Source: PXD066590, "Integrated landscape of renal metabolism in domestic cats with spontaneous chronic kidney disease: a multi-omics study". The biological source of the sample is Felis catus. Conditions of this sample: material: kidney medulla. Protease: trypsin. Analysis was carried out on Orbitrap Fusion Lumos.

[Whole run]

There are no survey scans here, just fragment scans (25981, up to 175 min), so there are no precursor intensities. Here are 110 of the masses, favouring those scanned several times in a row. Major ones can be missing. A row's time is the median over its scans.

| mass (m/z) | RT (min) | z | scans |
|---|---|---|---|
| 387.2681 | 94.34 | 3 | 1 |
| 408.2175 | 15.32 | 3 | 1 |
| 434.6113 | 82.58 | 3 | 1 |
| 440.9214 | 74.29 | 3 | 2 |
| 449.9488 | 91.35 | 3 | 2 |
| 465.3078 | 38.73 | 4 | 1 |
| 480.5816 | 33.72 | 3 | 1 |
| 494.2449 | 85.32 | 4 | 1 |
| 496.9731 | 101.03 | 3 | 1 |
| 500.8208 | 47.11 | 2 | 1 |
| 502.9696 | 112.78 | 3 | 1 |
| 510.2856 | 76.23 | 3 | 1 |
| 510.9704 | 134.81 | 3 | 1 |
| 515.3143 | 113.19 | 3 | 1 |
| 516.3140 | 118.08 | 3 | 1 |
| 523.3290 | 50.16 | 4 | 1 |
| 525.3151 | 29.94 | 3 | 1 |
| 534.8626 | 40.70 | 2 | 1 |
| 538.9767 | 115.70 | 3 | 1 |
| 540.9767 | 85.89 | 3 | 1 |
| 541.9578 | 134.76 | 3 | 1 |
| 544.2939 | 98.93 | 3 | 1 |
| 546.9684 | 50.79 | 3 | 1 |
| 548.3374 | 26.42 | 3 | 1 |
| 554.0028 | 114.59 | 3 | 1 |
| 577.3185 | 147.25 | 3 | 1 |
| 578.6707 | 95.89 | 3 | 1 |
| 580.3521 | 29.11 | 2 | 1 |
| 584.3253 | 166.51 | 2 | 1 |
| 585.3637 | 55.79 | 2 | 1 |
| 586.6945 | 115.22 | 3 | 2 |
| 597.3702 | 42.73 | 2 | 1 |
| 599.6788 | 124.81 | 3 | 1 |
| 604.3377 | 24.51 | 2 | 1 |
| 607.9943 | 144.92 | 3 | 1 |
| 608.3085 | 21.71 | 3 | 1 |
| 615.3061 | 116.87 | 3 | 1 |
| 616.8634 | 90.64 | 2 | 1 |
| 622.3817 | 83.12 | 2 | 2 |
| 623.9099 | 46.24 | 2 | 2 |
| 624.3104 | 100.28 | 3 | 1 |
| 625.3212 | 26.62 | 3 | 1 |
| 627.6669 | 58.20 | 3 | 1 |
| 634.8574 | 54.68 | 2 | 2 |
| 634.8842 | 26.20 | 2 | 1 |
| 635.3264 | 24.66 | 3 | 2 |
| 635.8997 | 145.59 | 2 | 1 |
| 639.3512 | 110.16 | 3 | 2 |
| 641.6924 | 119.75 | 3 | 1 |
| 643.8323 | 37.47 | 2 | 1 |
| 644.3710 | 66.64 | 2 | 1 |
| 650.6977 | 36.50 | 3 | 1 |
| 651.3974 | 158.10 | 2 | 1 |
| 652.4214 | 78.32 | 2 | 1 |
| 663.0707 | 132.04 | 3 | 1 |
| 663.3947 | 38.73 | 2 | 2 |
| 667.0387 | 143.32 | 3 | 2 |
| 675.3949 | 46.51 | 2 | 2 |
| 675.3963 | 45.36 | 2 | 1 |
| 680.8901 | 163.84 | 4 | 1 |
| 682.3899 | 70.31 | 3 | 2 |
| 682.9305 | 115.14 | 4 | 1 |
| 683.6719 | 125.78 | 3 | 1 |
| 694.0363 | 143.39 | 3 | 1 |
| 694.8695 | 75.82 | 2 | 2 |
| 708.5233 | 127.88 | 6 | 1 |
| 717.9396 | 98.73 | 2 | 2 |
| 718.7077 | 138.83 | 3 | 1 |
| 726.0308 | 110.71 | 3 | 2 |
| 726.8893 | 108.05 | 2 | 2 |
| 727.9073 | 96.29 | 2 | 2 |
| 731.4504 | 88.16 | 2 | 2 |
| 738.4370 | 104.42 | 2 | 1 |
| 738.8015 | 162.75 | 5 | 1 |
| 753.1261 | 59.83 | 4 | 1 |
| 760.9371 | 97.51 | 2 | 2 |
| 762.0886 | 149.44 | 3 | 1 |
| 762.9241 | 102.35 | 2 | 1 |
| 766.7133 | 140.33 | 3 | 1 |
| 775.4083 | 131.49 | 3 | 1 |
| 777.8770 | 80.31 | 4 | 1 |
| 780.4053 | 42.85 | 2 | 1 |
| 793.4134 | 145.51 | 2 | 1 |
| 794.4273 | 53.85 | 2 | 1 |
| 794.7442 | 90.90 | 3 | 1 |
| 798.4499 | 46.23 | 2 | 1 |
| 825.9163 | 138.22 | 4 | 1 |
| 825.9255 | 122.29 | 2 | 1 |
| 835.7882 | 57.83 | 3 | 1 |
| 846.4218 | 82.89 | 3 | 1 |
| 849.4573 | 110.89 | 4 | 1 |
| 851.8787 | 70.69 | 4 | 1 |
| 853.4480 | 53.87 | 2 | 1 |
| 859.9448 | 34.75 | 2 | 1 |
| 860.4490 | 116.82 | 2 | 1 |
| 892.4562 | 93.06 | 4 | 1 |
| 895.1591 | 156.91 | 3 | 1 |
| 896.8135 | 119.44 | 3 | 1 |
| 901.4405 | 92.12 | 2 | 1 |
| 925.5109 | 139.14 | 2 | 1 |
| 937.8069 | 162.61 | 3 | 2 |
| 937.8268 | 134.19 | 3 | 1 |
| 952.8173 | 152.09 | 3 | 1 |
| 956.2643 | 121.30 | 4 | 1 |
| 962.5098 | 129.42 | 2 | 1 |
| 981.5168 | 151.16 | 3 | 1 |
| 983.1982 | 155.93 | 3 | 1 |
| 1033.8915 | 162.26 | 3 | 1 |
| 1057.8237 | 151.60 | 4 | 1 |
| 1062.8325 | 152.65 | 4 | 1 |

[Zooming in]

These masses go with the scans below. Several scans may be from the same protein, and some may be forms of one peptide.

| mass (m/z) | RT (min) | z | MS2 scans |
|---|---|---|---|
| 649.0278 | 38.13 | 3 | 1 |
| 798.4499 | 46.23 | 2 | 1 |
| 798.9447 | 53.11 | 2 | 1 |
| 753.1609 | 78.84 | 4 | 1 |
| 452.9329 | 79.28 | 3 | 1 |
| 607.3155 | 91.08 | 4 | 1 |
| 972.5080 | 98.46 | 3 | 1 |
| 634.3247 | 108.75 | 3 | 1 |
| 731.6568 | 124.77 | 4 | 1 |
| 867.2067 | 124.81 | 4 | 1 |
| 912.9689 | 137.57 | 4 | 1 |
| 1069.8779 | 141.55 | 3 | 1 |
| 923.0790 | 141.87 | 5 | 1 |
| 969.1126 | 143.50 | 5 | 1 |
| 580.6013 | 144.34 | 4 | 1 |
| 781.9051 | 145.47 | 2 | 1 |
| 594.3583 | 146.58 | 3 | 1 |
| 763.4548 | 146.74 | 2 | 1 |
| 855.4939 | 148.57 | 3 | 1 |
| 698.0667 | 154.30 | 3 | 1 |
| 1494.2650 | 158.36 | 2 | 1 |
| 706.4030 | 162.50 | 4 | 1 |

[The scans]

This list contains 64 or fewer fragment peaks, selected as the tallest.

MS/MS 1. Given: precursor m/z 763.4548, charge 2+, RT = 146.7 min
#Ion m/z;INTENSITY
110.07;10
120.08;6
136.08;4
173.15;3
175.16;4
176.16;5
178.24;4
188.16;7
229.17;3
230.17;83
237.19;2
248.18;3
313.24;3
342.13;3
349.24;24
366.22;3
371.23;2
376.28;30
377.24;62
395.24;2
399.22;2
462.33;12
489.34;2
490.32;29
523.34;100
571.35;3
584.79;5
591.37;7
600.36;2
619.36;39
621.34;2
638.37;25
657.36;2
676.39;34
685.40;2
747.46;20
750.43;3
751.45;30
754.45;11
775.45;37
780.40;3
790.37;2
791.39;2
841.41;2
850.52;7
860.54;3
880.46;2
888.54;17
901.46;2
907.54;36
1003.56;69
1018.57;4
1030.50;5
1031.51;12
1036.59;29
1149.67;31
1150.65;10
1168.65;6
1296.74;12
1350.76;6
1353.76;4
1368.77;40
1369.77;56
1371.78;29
Marked peaks:
376.28 → y1
523.34 → y2
638.37 → y3
751.45 → y4
850.52 → y5
907.54 → y6
1036.59 → y7
1149.67 → y8
377.24 → b1
490.32 → b2
619.36 → b3
676.39 → b4
775.45 → b5
888.54 → b6
1003.56 → b7
621.34 → y3-NH3
1018.57 → y7-H2O
349.24 → a1
462.33 → a2
591.37 → a3
747.46 → a5
860.54 → a6
754.45 → prec-H2O^2+
399.22 → internal IEGV
120.08 → Imm-F
230.17 → cleaved tag
Top hit: [TMT6plex]-FIEGVLDFK[TMT6plex], probability 99%

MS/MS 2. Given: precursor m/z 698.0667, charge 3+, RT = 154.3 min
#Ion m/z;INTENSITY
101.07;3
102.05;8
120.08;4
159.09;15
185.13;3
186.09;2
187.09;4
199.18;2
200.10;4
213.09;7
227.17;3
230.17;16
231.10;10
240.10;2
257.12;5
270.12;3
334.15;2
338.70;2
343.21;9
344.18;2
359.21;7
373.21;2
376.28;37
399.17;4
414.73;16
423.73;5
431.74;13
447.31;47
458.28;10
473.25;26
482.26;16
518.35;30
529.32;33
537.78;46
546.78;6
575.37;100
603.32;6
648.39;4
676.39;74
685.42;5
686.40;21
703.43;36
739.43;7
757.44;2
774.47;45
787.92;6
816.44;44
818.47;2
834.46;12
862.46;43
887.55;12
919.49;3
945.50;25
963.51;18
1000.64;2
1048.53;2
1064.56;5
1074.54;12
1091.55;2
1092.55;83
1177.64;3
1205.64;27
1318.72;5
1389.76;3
Marked peaks:
376.28 → y1
447.31 → y2
518.35 → y3
575.37 → y4
703.43 → y5
774.47 → y6
887.55 → y7
1000.64 → y8
359.21 → b1
458.28 → b2
529.32 → b3
676.39 → b4
862.46 → b5
963.51 → b6
1092.55 → b7
1205.64 → b8
1318.72 → b9
1389.76 → b10
686.40 → y5-NH3
757.44 → y6-NH3
945.50 → b6-H2O
1074.54 → b7-H2O
648.39 → a4
1064.56 → a7
1177.64 → a8
185.13 → internal LA
186.09 → internal QG
199.18 → internal LL-CO
200.10 → internal AQ
213.09 → internal TE-H2O
227.17 → internal LL
231.10 → internal TE
257.12 → internal AQG
334.15 → internal FW
344.18 → internal TEL
101.07 → Imm-Q
102.05 → Imm-E
120.08 → Imm-F
159.09 → Imm-W
230.17 → cleaved tag
Top hit: [TMT6plex]-EVAFWTELLAQGAAK[TMT6plex], probability 99%

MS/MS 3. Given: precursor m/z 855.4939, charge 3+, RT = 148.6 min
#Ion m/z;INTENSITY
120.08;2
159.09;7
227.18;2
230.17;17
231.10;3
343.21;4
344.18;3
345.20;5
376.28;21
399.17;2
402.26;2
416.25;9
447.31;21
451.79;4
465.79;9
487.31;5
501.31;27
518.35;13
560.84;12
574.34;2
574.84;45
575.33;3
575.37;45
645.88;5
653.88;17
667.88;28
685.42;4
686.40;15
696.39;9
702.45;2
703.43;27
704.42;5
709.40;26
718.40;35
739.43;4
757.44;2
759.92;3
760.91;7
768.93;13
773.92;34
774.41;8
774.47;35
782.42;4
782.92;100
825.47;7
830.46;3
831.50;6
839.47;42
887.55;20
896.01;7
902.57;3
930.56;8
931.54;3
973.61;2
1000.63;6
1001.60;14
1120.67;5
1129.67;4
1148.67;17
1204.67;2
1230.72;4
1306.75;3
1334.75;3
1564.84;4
Relative to scan 2, this peptide measures about 472.28 Da heavier. Shared peaks include that scan's y1, y2, y3, y4, y5, y6, y7 and y8. Shifted by that mass: that scan's b1 to 831.50 (b3 here), b2 to 930.56 (b4 here), b3 to 1001.60 (b5 here), b4 to 1148.67 (b6 here), b5 to 1334.75 (b7 here).
Marked peaks:
376.28 → y1
447.31 → y2
518.35 → y3
575.37 → y4
703.43 → y5
774.47 → y6
887.55 → y7
1000.63 → y8
1129.67 → y9
1230.72 → y10
345.20 → b1
702.45 → b2
831.50 → b3
416.25 → b3^2+
930.56 → b4
465.79 → b4^2+
1001.60 → b5
501.31 → b5^2+
1148.67 → b6
574.84 → b6^2+
1334.75 → b7
667.88 → b7^2+
718.40 → b8^2+
1564.84 → b9
782.92 → b9^2+
839.47 → b10^2+
896.01 → b11^2+
686.40 → y5-NH3
757.44 → y6-NH3
343.21 → b2-NH3^2+
709.40 → b8-H2O^2+
773.92 → b9-H2O^2+
774.41 → b9-NH3^2+
830.46 → b10-H2O^2+
902.57 → a4
973.61 → a5
1120.67 → a6
1306.75 → a7
227.18 → internal LL
231.10 → internal TE
344.18 → internal TEL
487.31 → internal K[TMT6plex]E
120.08 → Imm-F
159.09 → Imm-W
230.17 → cleaved tag
Top hit: [TMT6plex]-DK[TMT6plex]EVAFWTELLAQGAAK[TMT6plex], probability 99%

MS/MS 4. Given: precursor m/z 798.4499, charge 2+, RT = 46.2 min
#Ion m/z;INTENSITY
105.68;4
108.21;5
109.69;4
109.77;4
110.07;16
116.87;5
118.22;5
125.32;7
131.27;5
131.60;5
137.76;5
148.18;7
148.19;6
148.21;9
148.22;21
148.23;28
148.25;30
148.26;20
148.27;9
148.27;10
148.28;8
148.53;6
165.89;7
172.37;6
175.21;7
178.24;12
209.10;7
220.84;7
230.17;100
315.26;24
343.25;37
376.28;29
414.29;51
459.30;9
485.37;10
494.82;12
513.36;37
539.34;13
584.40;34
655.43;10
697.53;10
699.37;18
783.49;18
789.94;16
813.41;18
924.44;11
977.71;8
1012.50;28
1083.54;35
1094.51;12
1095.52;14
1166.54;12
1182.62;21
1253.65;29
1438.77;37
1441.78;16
Marked peaks:
376.28 → y1
539.34 → y2
699.37 → y3
813.41 → y4
1012.50 → y6
1083.54 → y7
1182.62 → y8
1253.65 → y9
343.25 → b1
414.29 → b2
513.36 → b3
584.40 → b4
655.43 → b5
783.49 → b6
924.44 → y5-NH3
315.26 → a1
485.37 → a3
789.94 → prec-NH3^2+
230.17 → cleaved tag
Top hit: [TMT6plex]-IAVAAQNC[Carbamidomethyl]YK[TMT6plex], probability 99%

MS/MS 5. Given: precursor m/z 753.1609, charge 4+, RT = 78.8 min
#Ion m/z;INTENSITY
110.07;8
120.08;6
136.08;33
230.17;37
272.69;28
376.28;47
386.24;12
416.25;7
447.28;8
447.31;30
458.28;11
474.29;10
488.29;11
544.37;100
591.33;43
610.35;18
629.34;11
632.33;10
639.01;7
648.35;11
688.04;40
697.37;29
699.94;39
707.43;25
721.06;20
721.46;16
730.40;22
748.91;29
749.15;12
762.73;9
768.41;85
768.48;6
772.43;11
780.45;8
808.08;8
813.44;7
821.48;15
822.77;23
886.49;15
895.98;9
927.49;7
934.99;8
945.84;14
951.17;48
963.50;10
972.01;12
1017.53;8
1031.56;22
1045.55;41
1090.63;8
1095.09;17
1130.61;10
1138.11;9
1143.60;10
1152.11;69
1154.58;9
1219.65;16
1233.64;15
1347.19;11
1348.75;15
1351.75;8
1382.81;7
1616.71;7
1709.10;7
Marked peaks:
376.28 → y1
447.31 → y2
544.37 → y3
272.69 → y3^2+
707.43 → y4
821.48 → y5
895.98 → y14^2+
458.28 → b2
488.29 → b4^2+
610.35 → b6^2+
780.45 → b9^2+
886.49 → b11^2+
591.33 → b11^3+
629.34 → b12^3+
972.01 → b13^2+
648.35 → b13^3+
1045.55 → b14^2+
697.37 → b14^3+
1095.09 → b15^2+
730.40 → b15^3+
1152.11 → b16^2+
768.41 → b16^3+
1233.64 → b17^2+
822.77 → b17^3+
934.99 → b12-NH3^2+
963.50 → b13-NH3^2+
1143.60 → b16-NH3^2+
748.91 → prec-NH3^4+
120.08 → Imm-F
136.08 → Imm-Y
230.17 → cleaved tag
Top hit: [TMT6plex]-EVK[TMT6plex]C[Carbamidomethyl]PFPSRPDNGFVNYPAK[TMT6plex], probability 99%

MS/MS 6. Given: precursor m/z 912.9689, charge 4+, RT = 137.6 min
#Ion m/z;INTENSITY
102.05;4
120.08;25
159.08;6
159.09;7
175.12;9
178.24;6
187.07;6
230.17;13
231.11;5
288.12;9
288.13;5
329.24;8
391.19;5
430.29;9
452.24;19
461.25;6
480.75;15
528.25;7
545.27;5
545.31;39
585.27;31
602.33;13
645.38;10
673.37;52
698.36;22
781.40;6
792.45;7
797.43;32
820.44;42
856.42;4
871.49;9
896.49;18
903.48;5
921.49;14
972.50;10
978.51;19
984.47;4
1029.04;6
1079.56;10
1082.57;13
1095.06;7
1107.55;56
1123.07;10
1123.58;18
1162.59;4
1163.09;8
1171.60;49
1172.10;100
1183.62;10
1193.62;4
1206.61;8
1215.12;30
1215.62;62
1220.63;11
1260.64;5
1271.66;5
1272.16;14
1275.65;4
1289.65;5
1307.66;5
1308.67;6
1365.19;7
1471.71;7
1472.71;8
Marked peaks:
175.12 → y1
391.19 → y3
528.25 → y4
585.27 → y5
698.36 → y6
797.43 → y7
896.49 → y8
1082.57 → y9
1183.62 → y10
1471.71 → y13
972.50 → y15^2+
1029.04 → y16^2+
1123.07 → y18^2+
1171.60 → y19^2+
781.40 → y19^3+
1215.12 → y20^2+
1271.66 → y21^2+
329.24 → b1
430.29 → b2
545.31 → b3
602.33 → b4
673.37 → b5
820.44 → b6
921.49 → b7
978.51 → b8
1107.55 → b9
1220.63 → b10
1307.66 → b11
1162.59 → y19-H2O^2+
1163.09 → y19-NH3^2+
1206.61 → y20-NH3^2+
903.48 → b7-H2O
1289.65 → b11-H2O
645.38 → a5
792.45 → a6
1079.56 → a9
159.08 → internal TG
187.07 → internal GE
288.12 → internal TGE
288.13 → internal TW
871.49 → internal PGMIK[TMT6plex]D
102.05 → Imm-E
120.08 → Imm-F
159.09 → Imm-W
230.17 → cleaved tag
1123.58 → y18^2+ isotope
1172.10 → y19^2+ isotope
1215.62 → y20^2+ isotope
1272.16 → y21^2+ isotope
1308.67 → b11 isotope
1472.71 → y13 isotope
Top hit: [TMT6plex]-VTN[Deamidated]GAFTGEISPGMIK[TMT6plex]DC[Carbamidomethyl]GATWVVLGHSER, probability 99%

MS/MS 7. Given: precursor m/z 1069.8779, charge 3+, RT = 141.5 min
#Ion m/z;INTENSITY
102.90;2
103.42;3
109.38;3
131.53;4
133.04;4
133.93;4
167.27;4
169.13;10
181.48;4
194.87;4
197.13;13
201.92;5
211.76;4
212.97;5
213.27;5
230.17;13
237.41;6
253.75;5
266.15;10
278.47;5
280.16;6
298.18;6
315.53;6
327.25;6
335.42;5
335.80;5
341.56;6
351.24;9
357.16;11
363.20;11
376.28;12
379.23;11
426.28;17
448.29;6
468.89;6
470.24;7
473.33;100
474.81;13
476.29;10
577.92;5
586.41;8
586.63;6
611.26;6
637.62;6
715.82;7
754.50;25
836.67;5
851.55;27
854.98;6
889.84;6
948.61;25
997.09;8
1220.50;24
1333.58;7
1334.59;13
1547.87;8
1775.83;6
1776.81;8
Marked peaks:
376.28 → y1
473.33 → y2
586.41 → y3
754.50 → y5
851.55 → y6
426.28 → y6^2+
948.61 → y7
474.81 → y7^2+
1220.50 → b10
1333.58 → b11
715.82 → b12^2+
133.04 → a1
169.13 → internal PV-CO
197.13 → internal PV
266.15 → internal PPA
280.16 → internal PVT-H2O
298.18 → internal PVT
357.16 → internal PVC[Carbamidomethyl]
363.20 → internal PPPA
379.23 → internal PPAI
470.24 → internal LPVC[Carbamidomethyl]
476.29 → internal PPPAI
230.17 → cleaved tag
Top hit: C[Carbamidomethyl]TEEGRWSVDLPVC[Carbamidomethyl]LPVTC[Carbamidomethyl]PPPAIPK[TMT6plex], probability 90%

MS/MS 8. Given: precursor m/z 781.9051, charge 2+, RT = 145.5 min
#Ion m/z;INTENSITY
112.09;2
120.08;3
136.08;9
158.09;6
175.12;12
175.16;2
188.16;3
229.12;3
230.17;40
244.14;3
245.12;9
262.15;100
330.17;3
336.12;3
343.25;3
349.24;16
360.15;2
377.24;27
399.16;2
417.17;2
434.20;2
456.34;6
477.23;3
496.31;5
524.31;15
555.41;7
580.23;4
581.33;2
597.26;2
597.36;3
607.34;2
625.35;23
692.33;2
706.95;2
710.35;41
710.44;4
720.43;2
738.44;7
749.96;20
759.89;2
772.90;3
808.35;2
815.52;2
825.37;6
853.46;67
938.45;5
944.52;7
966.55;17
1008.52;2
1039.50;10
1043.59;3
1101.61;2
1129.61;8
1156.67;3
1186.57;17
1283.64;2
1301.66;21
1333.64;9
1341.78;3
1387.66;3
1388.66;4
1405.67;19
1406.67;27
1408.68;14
Marked peaks:
175.12 → y1
262.15 → y2
434.20 → y4
597.26 → y5
710.35 → y6
825.37 → y7
938.45 → y8
1039.50 → y9
1186.57 → y10
377.24 → b1
524.31 → b2
625.35 → b3
738.44 → b4
853.46 → b5
966.55 → b6
1129.61 → b7
1301.66 → b9
158.09 → y1-NH3
244.14 → y2-H2O
245.12 → y2-NH3
360.15 → y3-NH3
417.17 → y4-NH3
580.23 → y5-NH3
692.33 → y6-H2O
808.35 → y7-NH3
607.34 → b3-H2O
720.43 → b4-H2O
1283.64 → b9-H2O
349.24 → a1
496.31 → a2
597.36 → a3
710.44 → a4
1101.61 → a7
772.90 → prec-H2O^2+
229.12 → internal ID
330.17 → internal TID
336.12 → internal YGD
477.23 → internal FTID
112.09 → Imm-R-NH3
120.08 → Imm-F
136.08 → Imm-Y
230.17 → cleaved tag
Top hit: [TMT6plex]-FFTIDLYGDSR, probability 99%

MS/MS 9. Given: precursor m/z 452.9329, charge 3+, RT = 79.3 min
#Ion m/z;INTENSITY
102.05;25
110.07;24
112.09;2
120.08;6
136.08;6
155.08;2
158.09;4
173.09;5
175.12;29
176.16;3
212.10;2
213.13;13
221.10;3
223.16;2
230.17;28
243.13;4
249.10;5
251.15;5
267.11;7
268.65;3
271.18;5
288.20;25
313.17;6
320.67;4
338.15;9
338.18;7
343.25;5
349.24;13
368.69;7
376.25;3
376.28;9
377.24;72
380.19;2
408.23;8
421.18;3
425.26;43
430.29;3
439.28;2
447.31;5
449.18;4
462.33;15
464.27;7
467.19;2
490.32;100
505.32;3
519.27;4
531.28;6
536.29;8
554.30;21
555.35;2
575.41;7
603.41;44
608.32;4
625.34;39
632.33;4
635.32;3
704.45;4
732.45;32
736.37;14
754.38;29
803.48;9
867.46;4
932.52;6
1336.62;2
Marked peaks:
175.12 → y1
288.20 → y2
425.26 → y3
213.13 → y3^2+
554.30 → y4
625.34 → y5
313.17 → y5^2+
754.38 → y6
867.46 → y7
377.24 → b1
490.32 → b2
603.41 → b3
732.45 → b4
803.48 → b5
932.52 → b6
158.09 → y1-NH3
271.18 → y2-NH3
408.23 → y3-NH3
536.29 → y4-H2O
268.65 → y4-H2O^2+
608.32 → y5-NH3
736.37 → y6-H2O
368.69 → y6-H2O^2+
349.24 → a1
462.33 → a2
575.41 → a3
704.45 → a4
223.16 → internal HL-CO
243.13 → internal LE
249.10 → internal EH-H2O
251.15 → internal HL
267.11 → internal EH
338.15 → internal AEH
380.19 → internal EHL
467.19 → internal EAEH
102.05 → Imm-E
110.07 → Imm-H
112.09 → Imm-R-NH3
120.08 → Imm-F
230.17 → cleaved tag
Top hit: [TMT6plex]-FLLEAEHLR, probability 99%

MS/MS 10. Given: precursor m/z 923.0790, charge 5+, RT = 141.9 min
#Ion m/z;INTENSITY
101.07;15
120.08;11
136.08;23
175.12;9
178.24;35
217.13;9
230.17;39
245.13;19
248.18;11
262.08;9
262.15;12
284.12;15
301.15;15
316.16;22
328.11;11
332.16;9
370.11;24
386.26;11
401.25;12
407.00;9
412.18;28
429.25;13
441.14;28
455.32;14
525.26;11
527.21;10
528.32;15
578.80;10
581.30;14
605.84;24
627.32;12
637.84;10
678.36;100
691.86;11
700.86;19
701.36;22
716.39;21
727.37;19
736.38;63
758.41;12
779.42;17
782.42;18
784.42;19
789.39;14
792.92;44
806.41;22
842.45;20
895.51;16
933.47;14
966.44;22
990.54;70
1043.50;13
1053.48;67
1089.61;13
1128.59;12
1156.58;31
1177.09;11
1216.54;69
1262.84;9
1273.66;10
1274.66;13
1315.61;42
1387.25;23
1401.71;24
Marked peaks:
175.12 → y1
262.15 → y2
581.30 → y5
678.36 → y6
806.41 → y7
966.44 → y8
1053.48 → y9
1216.54 → y10
1315.61 → y11
262.08 → b2
716.39 → b4
1043.50 → b7
1156.58 → b8
578.80 → b8^2+
627.32 → b9^2+
700.86 → b10^2+
736.38 → b11^2+
792.92 → b12^2+
842.45 → b13^2+
245.13 → y2-NH3
789.39 → y7-NH3
691.86 → b10-H2O^2+
727.37 → b11-H2O^2+
1128.59 → a8
284.12 → internal PGE
316.16 → internal PFA
328.11 → internal PDD
412.18 → internal PGEQ
429.25 → internal LPFA
455.32 → internal PK[TMT6plex]
525.26 → internal PGEQI
528.32 → internal PFAIV
782.42 → internal PK[TMT6plex]PDD
895.51 → internal PK[TMT6plex]PDDL
101.07 → Imm-Q
120.08 → Imm-F
136.08 → Imm-Y
230.17 → cleaved tag
701.36 → b10^2+ isotope
Top hit: TC[Carbamidomethyl]PK[TMT6plex]PDDLPFAIVVPVK[TMT6plex]ASYDPGEQIVYSC[Carbamidomethyl]QPGYVSR, probability 99%

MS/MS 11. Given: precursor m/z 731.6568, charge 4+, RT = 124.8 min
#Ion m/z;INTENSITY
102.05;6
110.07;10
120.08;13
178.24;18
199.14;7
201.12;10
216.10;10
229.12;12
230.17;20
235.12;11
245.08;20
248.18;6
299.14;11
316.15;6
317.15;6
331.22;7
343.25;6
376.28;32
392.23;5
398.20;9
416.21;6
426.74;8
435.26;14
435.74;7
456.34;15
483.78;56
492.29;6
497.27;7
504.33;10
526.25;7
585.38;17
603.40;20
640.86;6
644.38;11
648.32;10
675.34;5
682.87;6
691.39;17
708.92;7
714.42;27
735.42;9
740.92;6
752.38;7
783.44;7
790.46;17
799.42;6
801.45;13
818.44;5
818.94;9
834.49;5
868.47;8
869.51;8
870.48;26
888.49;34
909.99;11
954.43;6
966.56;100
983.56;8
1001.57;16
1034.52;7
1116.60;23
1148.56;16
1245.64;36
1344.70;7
Marked peaks:
376.28 → y1
504.33 → y2
603.40 → y3
869.51 → y5
435.26 → y5^2+
966.56 → y6
483.78 → y6^2+
640.86 → y9^2+
691.39 → y10^2+
740.92 → y11^2+
790.46 → y12^2+
343.25 → b1
456.34 → b2
585.38 → b3
714.42 → b4
801.45 → b5
888.49 → b6
1001.57 → b7
1116.60 → b8
1245.64 → b9
1344.70 → b10
426.74 → y5-NH3^2+
682.87 → y10-NH3^2+
783.44 → b5-H2O
870.48 → b6-H2O
983.56 → b7-H2O
199.14 → internal VV
201.12 → internal SI
216.10 → internal TN
229.12 → internal ID
235.12 → internal PH
245.08 → internal DE
299.14 → internal TNT-H2O
316.15 → internal SID
317.15 → internal TNT
416.21 → internal VTNT
102.05 → Imm-E
110.07 → Imm-H
230.17 → cleaved tag
Top hit: [TMT6plex]-LIEESSIDEVVVTNTVPHEVQK[TMT6plex], probability 99%

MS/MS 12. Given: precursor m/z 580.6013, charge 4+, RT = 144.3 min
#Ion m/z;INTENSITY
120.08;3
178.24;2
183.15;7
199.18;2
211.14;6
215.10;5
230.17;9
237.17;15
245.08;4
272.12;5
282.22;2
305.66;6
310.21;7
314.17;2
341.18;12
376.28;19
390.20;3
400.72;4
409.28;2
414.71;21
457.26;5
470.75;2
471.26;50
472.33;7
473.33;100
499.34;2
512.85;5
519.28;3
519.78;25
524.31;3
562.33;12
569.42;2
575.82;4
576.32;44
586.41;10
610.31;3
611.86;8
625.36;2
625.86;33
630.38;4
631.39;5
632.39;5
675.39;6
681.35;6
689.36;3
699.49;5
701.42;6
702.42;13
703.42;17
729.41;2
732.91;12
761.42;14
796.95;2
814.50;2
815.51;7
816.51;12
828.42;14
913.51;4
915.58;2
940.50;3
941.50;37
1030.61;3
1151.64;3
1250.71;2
Marked peaks:
376.28 → y1
473.33 → y2
237.17 → y2^2+
586.41 → y3
699.49 → y4
610.31 → b3
305.66 → b3^2+
681.35 → b4
341.18 → b4^2+
828.42 → b5
414.71 → b5^2+
941.50 → b6
471.26 → b6^2+
519.78 → b7^2+
1151.64 → b8
576.32 → b8^2+
1250.71 → b9
625.86 → b9^2+
675.39 → b10^2+
732.91 → b11^2+
761.42 → b12^2+
913.51 → a6
183.15 → internal LP-CO
211.14 → internal LP
215.10 → internal VD
272.12 → internal VDG
310.21 → internal PIV
314.17 → internal VVD
409.28 → internal PIVV
524.31 → internal PIVVD
120.08 → Imm-F
230.17 → cleaved tag
Top hit: [TMT6plex]-ENHAFLPIVVDGVLLPK[TMT6plex], probability 99%

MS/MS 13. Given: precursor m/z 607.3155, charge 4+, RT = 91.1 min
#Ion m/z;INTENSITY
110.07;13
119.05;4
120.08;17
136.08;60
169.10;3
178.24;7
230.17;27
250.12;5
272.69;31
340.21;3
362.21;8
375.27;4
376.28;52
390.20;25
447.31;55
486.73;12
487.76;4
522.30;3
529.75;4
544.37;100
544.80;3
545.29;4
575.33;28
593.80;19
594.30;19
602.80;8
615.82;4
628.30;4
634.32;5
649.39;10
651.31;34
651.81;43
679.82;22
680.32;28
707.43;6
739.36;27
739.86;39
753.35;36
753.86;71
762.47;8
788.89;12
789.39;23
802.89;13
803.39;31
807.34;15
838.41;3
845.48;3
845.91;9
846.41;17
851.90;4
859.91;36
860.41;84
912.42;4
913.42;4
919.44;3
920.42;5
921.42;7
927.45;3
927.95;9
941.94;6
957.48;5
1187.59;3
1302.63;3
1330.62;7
Marked peaks:
376.28 → y1
447.31 → y2
544.37 → y3
272.69 → y3^2+
707.43 → y4
390.20 → b1
634.32 → b3
487.76 → b6^2+
593.80 → b8^2+
651.31 → b9^2+
679.82 → b10^2+
753.35 → b11^2+
802.89 → b12^2+
859.91 → b13^2+
957.48 → b6-NH3
362.21 → a1
602.80 → prec-NH3^4+
169.10 → internal PA
120.08 → Imm-F
136.08 → Imm-Y
230.17 → cleaved tag
594.30 → b8^2+ isotope
651.81 → b9^2+ isotope
680.32 → b10^2+ isotope
753.86 → b11^2+ isotope
803.39 → b12^2+ isotope
860.41 → b13^2+ isotope
Top hit: [TMT6plex]-C[Carbamidomethyl]PFPSRPDN[Deamidated]GFVNYPAK[TMT6plex] with an M+1 precursor, probability 90%

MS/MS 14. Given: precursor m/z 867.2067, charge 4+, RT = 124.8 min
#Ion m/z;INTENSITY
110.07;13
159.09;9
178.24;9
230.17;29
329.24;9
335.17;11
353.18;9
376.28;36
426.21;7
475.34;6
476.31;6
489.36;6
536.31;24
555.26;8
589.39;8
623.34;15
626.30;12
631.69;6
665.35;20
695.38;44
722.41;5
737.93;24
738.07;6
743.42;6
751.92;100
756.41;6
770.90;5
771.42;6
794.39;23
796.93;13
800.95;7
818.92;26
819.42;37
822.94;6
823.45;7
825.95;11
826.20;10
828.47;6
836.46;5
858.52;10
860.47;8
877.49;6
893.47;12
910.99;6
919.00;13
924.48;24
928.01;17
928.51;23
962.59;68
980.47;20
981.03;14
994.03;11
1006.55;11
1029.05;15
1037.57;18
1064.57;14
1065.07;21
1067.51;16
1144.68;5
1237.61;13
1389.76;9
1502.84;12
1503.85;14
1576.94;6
Marked peaks: no ion series assigned
Top hit: no peptide assigned

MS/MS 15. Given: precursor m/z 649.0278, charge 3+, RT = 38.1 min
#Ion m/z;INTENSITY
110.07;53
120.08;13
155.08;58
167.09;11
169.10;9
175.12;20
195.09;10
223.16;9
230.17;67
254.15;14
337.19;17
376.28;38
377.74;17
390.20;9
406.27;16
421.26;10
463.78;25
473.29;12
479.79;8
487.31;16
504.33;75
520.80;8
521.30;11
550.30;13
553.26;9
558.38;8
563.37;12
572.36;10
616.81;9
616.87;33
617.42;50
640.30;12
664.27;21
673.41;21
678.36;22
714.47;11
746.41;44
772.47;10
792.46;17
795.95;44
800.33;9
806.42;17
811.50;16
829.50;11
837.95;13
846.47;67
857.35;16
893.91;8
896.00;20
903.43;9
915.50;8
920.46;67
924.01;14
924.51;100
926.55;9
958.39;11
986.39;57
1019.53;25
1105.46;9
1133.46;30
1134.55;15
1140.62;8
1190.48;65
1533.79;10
Marked peaks: no ion series assigned
Top hit: no confident match
A peptide near this m/z would explain some peaks: [TMT6plex]-C[Carbamidomethyl]YSC[Carbamidomethyl]GEFGHIQK[TMT6plex]/3 at m/z 648.65, with y1 376.28, y2 504.33, b2 553.26, y3 617.42, b3 640.30, b4 800.33, y5 811.50, b5 857.35, b6 986.39, b7 1133.46, b8 1190.48

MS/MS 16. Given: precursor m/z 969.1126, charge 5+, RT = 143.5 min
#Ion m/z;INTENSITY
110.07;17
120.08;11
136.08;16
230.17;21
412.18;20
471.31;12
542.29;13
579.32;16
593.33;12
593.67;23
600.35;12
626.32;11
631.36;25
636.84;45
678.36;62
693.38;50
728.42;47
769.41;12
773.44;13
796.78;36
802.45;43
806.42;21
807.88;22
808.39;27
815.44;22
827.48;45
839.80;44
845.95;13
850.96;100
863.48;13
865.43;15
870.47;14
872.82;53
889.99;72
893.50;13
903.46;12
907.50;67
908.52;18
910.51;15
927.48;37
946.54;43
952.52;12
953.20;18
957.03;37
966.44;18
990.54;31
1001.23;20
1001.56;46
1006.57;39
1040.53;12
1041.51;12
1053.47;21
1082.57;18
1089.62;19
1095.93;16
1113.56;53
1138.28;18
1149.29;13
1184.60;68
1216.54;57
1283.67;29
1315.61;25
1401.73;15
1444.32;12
Marked peaks:
678.36 → y6
806.42 → y7
966.44 → y8
1053.47 → y9
1216.54 → y10
1315.61 → y11
579.32 → b6^2+
636.84 → b7^2+
693.38 → b8^2+
815.44 → b10^2+
850.96 → b11^2+
907.50 → b12^2+
957.03 → b13^2+
1006.57 → b14^2+
908.52 → b19^3+
1001.23 → b21^3+
1138.28 → b25^3+
412.18 → internal PGEQ
120.08 → Imm-F
136.08 → Imm-Y
230.17 → cleaved tag
1001.56 → b21^3+ isotope
Top hit: [TMT6plex]-TC[Carbamidomethyl]PK[TMT6plex]PDDLPFAIVVPVK[TMT6plex]ASYDPGEQIVYSC[Carbamidomethyl]QPGYVSR with an M+1 precursor, probability 90%

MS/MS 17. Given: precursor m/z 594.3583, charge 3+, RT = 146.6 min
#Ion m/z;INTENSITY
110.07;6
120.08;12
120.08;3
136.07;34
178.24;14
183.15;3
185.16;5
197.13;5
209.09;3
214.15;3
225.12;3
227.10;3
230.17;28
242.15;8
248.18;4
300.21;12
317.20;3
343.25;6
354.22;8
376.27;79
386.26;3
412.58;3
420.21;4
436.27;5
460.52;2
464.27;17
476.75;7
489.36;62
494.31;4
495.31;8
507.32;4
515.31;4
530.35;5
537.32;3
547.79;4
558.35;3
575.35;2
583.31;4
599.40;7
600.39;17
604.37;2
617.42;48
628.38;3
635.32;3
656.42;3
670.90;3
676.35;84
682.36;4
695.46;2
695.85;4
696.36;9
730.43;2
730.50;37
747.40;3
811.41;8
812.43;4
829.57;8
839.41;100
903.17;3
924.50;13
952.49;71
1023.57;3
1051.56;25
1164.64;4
Marked peaks:
376.27 → y1
489.36 → y2
617.42 → y3
730.50 → y4
829.57 → y5
317.20 → b1
464.27 → b2
676.35 → b4
839.41 → b5
952.49 → b6
1051.56 → b7
1164.64 → b8
599.40 → y3-H2O
600.39 → y3-NH3
436.27 → a2
811.41 → a5
924.50 → a6
1023.57 → a7
214.15 → internal IQ-CO
242.15 → internal IQ
120.08 → Imm-F
136.07 → Imm-Y
230.17 → cleaved tag
Top hit: [TMT6plex]-SFPDYLVIQIK[TMT6plex], probability 99%

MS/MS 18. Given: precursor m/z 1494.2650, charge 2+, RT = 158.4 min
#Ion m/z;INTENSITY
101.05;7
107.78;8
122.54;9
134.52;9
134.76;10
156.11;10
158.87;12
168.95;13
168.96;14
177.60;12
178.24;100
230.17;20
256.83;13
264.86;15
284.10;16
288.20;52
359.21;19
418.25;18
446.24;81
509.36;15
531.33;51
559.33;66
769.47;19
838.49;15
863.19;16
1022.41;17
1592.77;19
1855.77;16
Marked peaks:
288.20 → y2
359.21 → b1
446.24 → b2
559.33 → b3
769.47 → b5
418.25 → a2
531.33 → a3
230.17 → cleaved tag
Top hit: [TMT6plex]-ESIPLTFSEDC[Carbamidomethyl]LYLNIYTPVDLR, probability 60%

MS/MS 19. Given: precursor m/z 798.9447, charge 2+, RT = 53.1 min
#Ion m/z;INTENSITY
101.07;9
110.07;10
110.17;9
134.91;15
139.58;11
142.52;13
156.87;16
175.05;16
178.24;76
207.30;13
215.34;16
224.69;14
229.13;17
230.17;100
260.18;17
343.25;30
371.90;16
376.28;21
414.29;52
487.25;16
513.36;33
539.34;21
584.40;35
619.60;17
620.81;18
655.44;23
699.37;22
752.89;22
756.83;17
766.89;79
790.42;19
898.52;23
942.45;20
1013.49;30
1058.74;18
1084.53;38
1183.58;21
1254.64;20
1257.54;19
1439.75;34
Relative to scan 4, the neutral mass is about 0.99 Da heavier. The peaks in common include scan 4's b1, b2, b3, b4, b5, y1, y2 and y3. Moved by the same mass: scan 4's y6 to 1013.49, y7 to 1084.53, y9 to 1254.64.
Marked peaks:
376.28 → y1
539.34 → y2
699.37 → y3
942.45 → y5
1013.49 → y6
1084.53 → y7
1254.64 → y9
343.25 → b1
414.29 → b2
513.36 → b3
584.40 → b4
655.44 → b5
898.52 → b7
230.17 → cleaved tag
Top hit: [TMT6plex]-IAVAAQN[Deamidated]C[Carbamidomethyl]YK[TMT6plex], probability 90%; or [TMT6plex]-IAVAAQ[Deamidated]NC[Carbamidomethyl]YK[TMT6plex], probability 10%

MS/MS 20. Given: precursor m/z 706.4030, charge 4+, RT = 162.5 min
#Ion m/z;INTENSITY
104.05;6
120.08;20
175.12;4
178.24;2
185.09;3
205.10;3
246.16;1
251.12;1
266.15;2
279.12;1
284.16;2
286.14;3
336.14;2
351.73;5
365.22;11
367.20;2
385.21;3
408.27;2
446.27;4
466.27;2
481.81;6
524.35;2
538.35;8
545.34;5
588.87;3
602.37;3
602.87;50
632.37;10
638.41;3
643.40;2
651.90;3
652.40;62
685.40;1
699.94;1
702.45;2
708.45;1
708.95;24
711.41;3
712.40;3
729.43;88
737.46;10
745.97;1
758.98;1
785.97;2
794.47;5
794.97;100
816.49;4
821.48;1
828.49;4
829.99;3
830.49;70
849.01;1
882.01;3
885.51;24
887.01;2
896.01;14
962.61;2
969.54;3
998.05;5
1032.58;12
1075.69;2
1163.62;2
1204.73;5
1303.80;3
Marked peaks:
175.12 → y1
246.16 → y2
446.27 → y4
545.34 → y5
632.37 → y6
729.43 → y7
365.22 → y7^2+
828.49 → y8
885.51 → y9
1032.58 → y10
1163.62 → y11
702.45 → b2
351.73 → b2^2+
408.27 → b3^2+
962.61 → b4
481.81 → b4^2+
1075.69 → b5
538.35 → b5^2+
1204.73 → b6
602.87 → b6^2+
1303.80 → b7
652.40 → b7^2+
708.95 → b8^2+
737.46 → b9^2+
794.97 → b10^2+
830.49 → b11^2+
896.01 → b12^2+
969.54 → b13^2+
998.05 → b14^2+
711.41 → y7-H2O
712.40 → y7-NH3
643.40 → b7-H2O^2+
699.94 → b8-H2O^2+
785.97 → b10-H2O^2+
821.48 → b11-H2O^2+
887.01 → b12-H2O^2+
185.09 → internal PS
205.10 → internal FG
251.12 → internal MF-CO
266.15 → internal VPS-H2O
279.12 → internal MF
284.16 → internal VPS
286.14 → internal LGD
336.14 → internal MFG
385.21 → internal VLGD
104.05 → Imm-M
120.08 → Imm-F
Top hit: [TMT6plex]-K[TMT6plex]DLFLEVLGDAMFGVPSVTVAR, probability 99%

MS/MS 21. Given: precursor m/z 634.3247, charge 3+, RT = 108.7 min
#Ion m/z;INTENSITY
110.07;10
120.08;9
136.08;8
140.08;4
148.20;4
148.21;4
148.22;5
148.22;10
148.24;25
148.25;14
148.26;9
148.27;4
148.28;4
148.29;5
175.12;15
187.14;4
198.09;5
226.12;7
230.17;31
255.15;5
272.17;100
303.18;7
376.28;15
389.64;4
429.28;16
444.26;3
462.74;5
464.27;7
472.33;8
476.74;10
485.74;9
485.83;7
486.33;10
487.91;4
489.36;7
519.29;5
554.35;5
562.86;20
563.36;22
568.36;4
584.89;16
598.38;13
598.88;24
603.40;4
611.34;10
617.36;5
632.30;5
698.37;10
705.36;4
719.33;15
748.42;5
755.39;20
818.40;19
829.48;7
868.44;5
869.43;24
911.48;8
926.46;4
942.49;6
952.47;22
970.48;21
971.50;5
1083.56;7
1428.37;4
Marked peaks:
175.12 → y1
272.17 → y2
632.30 → y6
719.33 → y7
818.40 → y8
464.27 → b2
611.34 → b3
698.37 → b4
755.39 → b5
869.43 → b6
970.48 → b7
1083.56 → b8
255.15 → y2-NH3
952.47 → b7-H2O
942.49 → a7
120.08 → Imm-F
230.17 → cleaved tag
Top hit: [TMT6plex]-FSFSGNTLVSSSADPR, probability 99%

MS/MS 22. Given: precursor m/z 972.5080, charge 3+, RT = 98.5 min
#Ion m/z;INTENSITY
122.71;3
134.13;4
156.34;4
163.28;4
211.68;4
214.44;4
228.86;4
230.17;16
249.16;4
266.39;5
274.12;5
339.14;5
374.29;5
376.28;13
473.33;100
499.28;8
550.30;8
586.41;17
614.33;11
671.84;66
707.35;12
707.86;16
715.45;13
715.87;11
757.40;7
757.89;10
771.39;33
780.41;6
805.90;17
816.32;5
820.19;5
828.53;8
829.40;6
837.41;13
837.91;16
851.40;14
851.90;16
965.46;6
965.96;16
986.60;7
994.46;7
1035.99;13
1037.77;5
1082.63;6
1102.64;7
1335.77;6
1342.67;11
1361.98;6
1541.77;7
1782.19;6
Marked peaks:
376.28 → y1
473.33 → y2
586.41 → y3
715.45 → y4
828.53 → y5
986.60 → y7
499.28 → b4^2+
614.33 → b6^2+
1342.67 → b7
671.84 → b7^2+
707.35 → b8^2+
1541.77 → b9
771.39 → b9^2+
851.40 → b10^2+
965.46 → b12^2+
1035.99 → b14-NH3^2+
274.12 → internal C[Carbamidomethyl]I
230.17 → cleaved tag
707.86 → b8^2+ isotope
851.90 → b10^2+ isotope
Top hit: [TMT6plex]-K[TMT6plex]C[Carbamidomethyl]SYTEDAQC[Carbamidomethyl]IDGTIEIPK[TMT6plex], probability 99%

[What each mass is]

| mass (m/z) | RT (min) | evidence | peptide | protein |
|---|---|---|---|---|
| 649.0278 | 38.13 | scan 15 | unlabelled | - |
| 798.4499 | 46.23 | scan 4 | [TMT6plex]-IAVAAQNC[Carbamidomethyl]YK[TMT6plex] | USP5 |
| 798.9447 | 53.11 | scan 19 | [TMT6plex]-IAVAAQN[Deamidated]C[Carbamidomethyl]YK[TMT6plex] (site uncertain) | USP5 |
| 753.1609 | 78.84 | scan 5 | [TMT6plex]-EVK[TMT6plex]C[Carbamidomethyl]PFPSRPDNGFVNYPAK[TMT6plex] | APOH |
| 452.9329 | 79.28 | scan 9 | [TMT6plex]-FLLEAEHLR | SLC3A1 |
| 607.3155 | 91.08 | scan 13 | [TMT6plex]-C[Carbamidomethyl]PFPSRPDN[Deamidated]GFVNYPAK[TMT6plex] with an M+1 precursor | APOH |
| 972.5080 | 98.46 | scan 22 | [TMT6plex]-K[TMT6plex]C[Carbamidomethyl]SYTEDAQC[Carbamidomethyl]IDGTIEIPK[TMT6plex] | APOH |
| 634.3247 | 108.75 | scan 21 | [TMT6plex]-FSFSGNTLVSSSADPR | GANAB |
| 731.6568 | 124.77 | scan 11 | [TMT6plex]-LIEESSIDEVVVTNTVPHEVQK[TMT6plex] | PRPSAP1 |
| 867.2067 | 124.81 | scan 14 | unlabelled | - |
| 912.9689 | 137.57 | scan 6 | [TMT6plex]-VTN[Deamidated]GAFTGEISPGMIK[TMT6plex]DC[Carbamidomethyl]GATWVVLGHSER | USP5 |
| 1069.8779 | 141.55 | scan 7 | C[Carbamidomethyl]TEEGRWSVDLPVC[Carbamidomethyl]LPVTC[Carbamidomethyl]PPPAIPK[TMT6plex] | APOH |
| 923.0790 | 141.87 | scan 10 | TC[Carbamidomethyl]PK[TMT6plex]PDDLPFAIVVPVK[TMT6plex]ASYDPGEQIVYSC[Carbamidomethyl]QPGYVSR | APOH |
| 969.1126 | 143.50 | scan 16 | [TMT6plex]-TC[Carbamidomethyl]PK[TMT6plex]PDDLPFAIVVPVK[TMT6plex]ASYDPGEQIVYSC[Carbamidomethyl]QPGYVSR with an M+1 precursor | APOH |
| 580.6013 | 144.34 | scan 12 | [TMT6plex]-ENHAFLPIVVDGVLLPK[TMT6plex] | CES-K1 |
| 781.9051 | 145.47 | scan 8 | [TMT6plex]-FFTIDLYGDSR | CES-K1 |
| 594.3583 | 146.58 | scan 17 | [TMT6plex]-SFPDYLVIQIK[TMT6plex] | USP5 |
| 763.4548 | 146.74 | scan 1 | [TMT6plex]-FIEGVLDFK[TMT6plex] | CRAT |
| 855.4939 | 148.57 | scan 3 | [TMT6plex]-DK[TMT6plex]EVAFWTELLAQGAAK[TMT6plex] | CES-K1 |
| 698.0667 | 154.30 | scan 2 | [TMT6plex]-EVAFWTELLAQGAAK[TMT6plex] | CES-K1 |
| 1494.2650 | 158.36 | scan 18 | [TMT6plex]-ESIPLTFSEDC[Carbamidomethyl]LYLNIYTPVDLR (uncertain) | CES-K1, if the peptide is right |
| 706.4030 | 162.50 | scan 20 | [TMT6plex]-K[TMT6plex]DLFLEVLGDAMFGVPSVTVAR | CES-K1 |

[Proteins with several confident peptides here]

- Scans 2, 3, 8, 12 and 20: 5 peptides of Carboxylic ester hydrolase (CES-K1, Q766D7). These scans cover residues 303-330, 413-434 and 540-556 of its 566 residues. Scan 18 may belong here too.
- Scans 4, 6, 17 and 19: 3 peptides of Triosephosphate isomerase (USP5, A0ABI7XRR2). These scans cover residues 597-607 and 901-940 of its 1090 residues.
- Scans 5, 7, 10, 13, 16 and 22: 5 peptides of Beta-2-glycoprotein 1 (APOH, A0ABI7X0V5). These scans cover residues 22-58, 124-149, 202-221 and 306-324 of its 382 residues.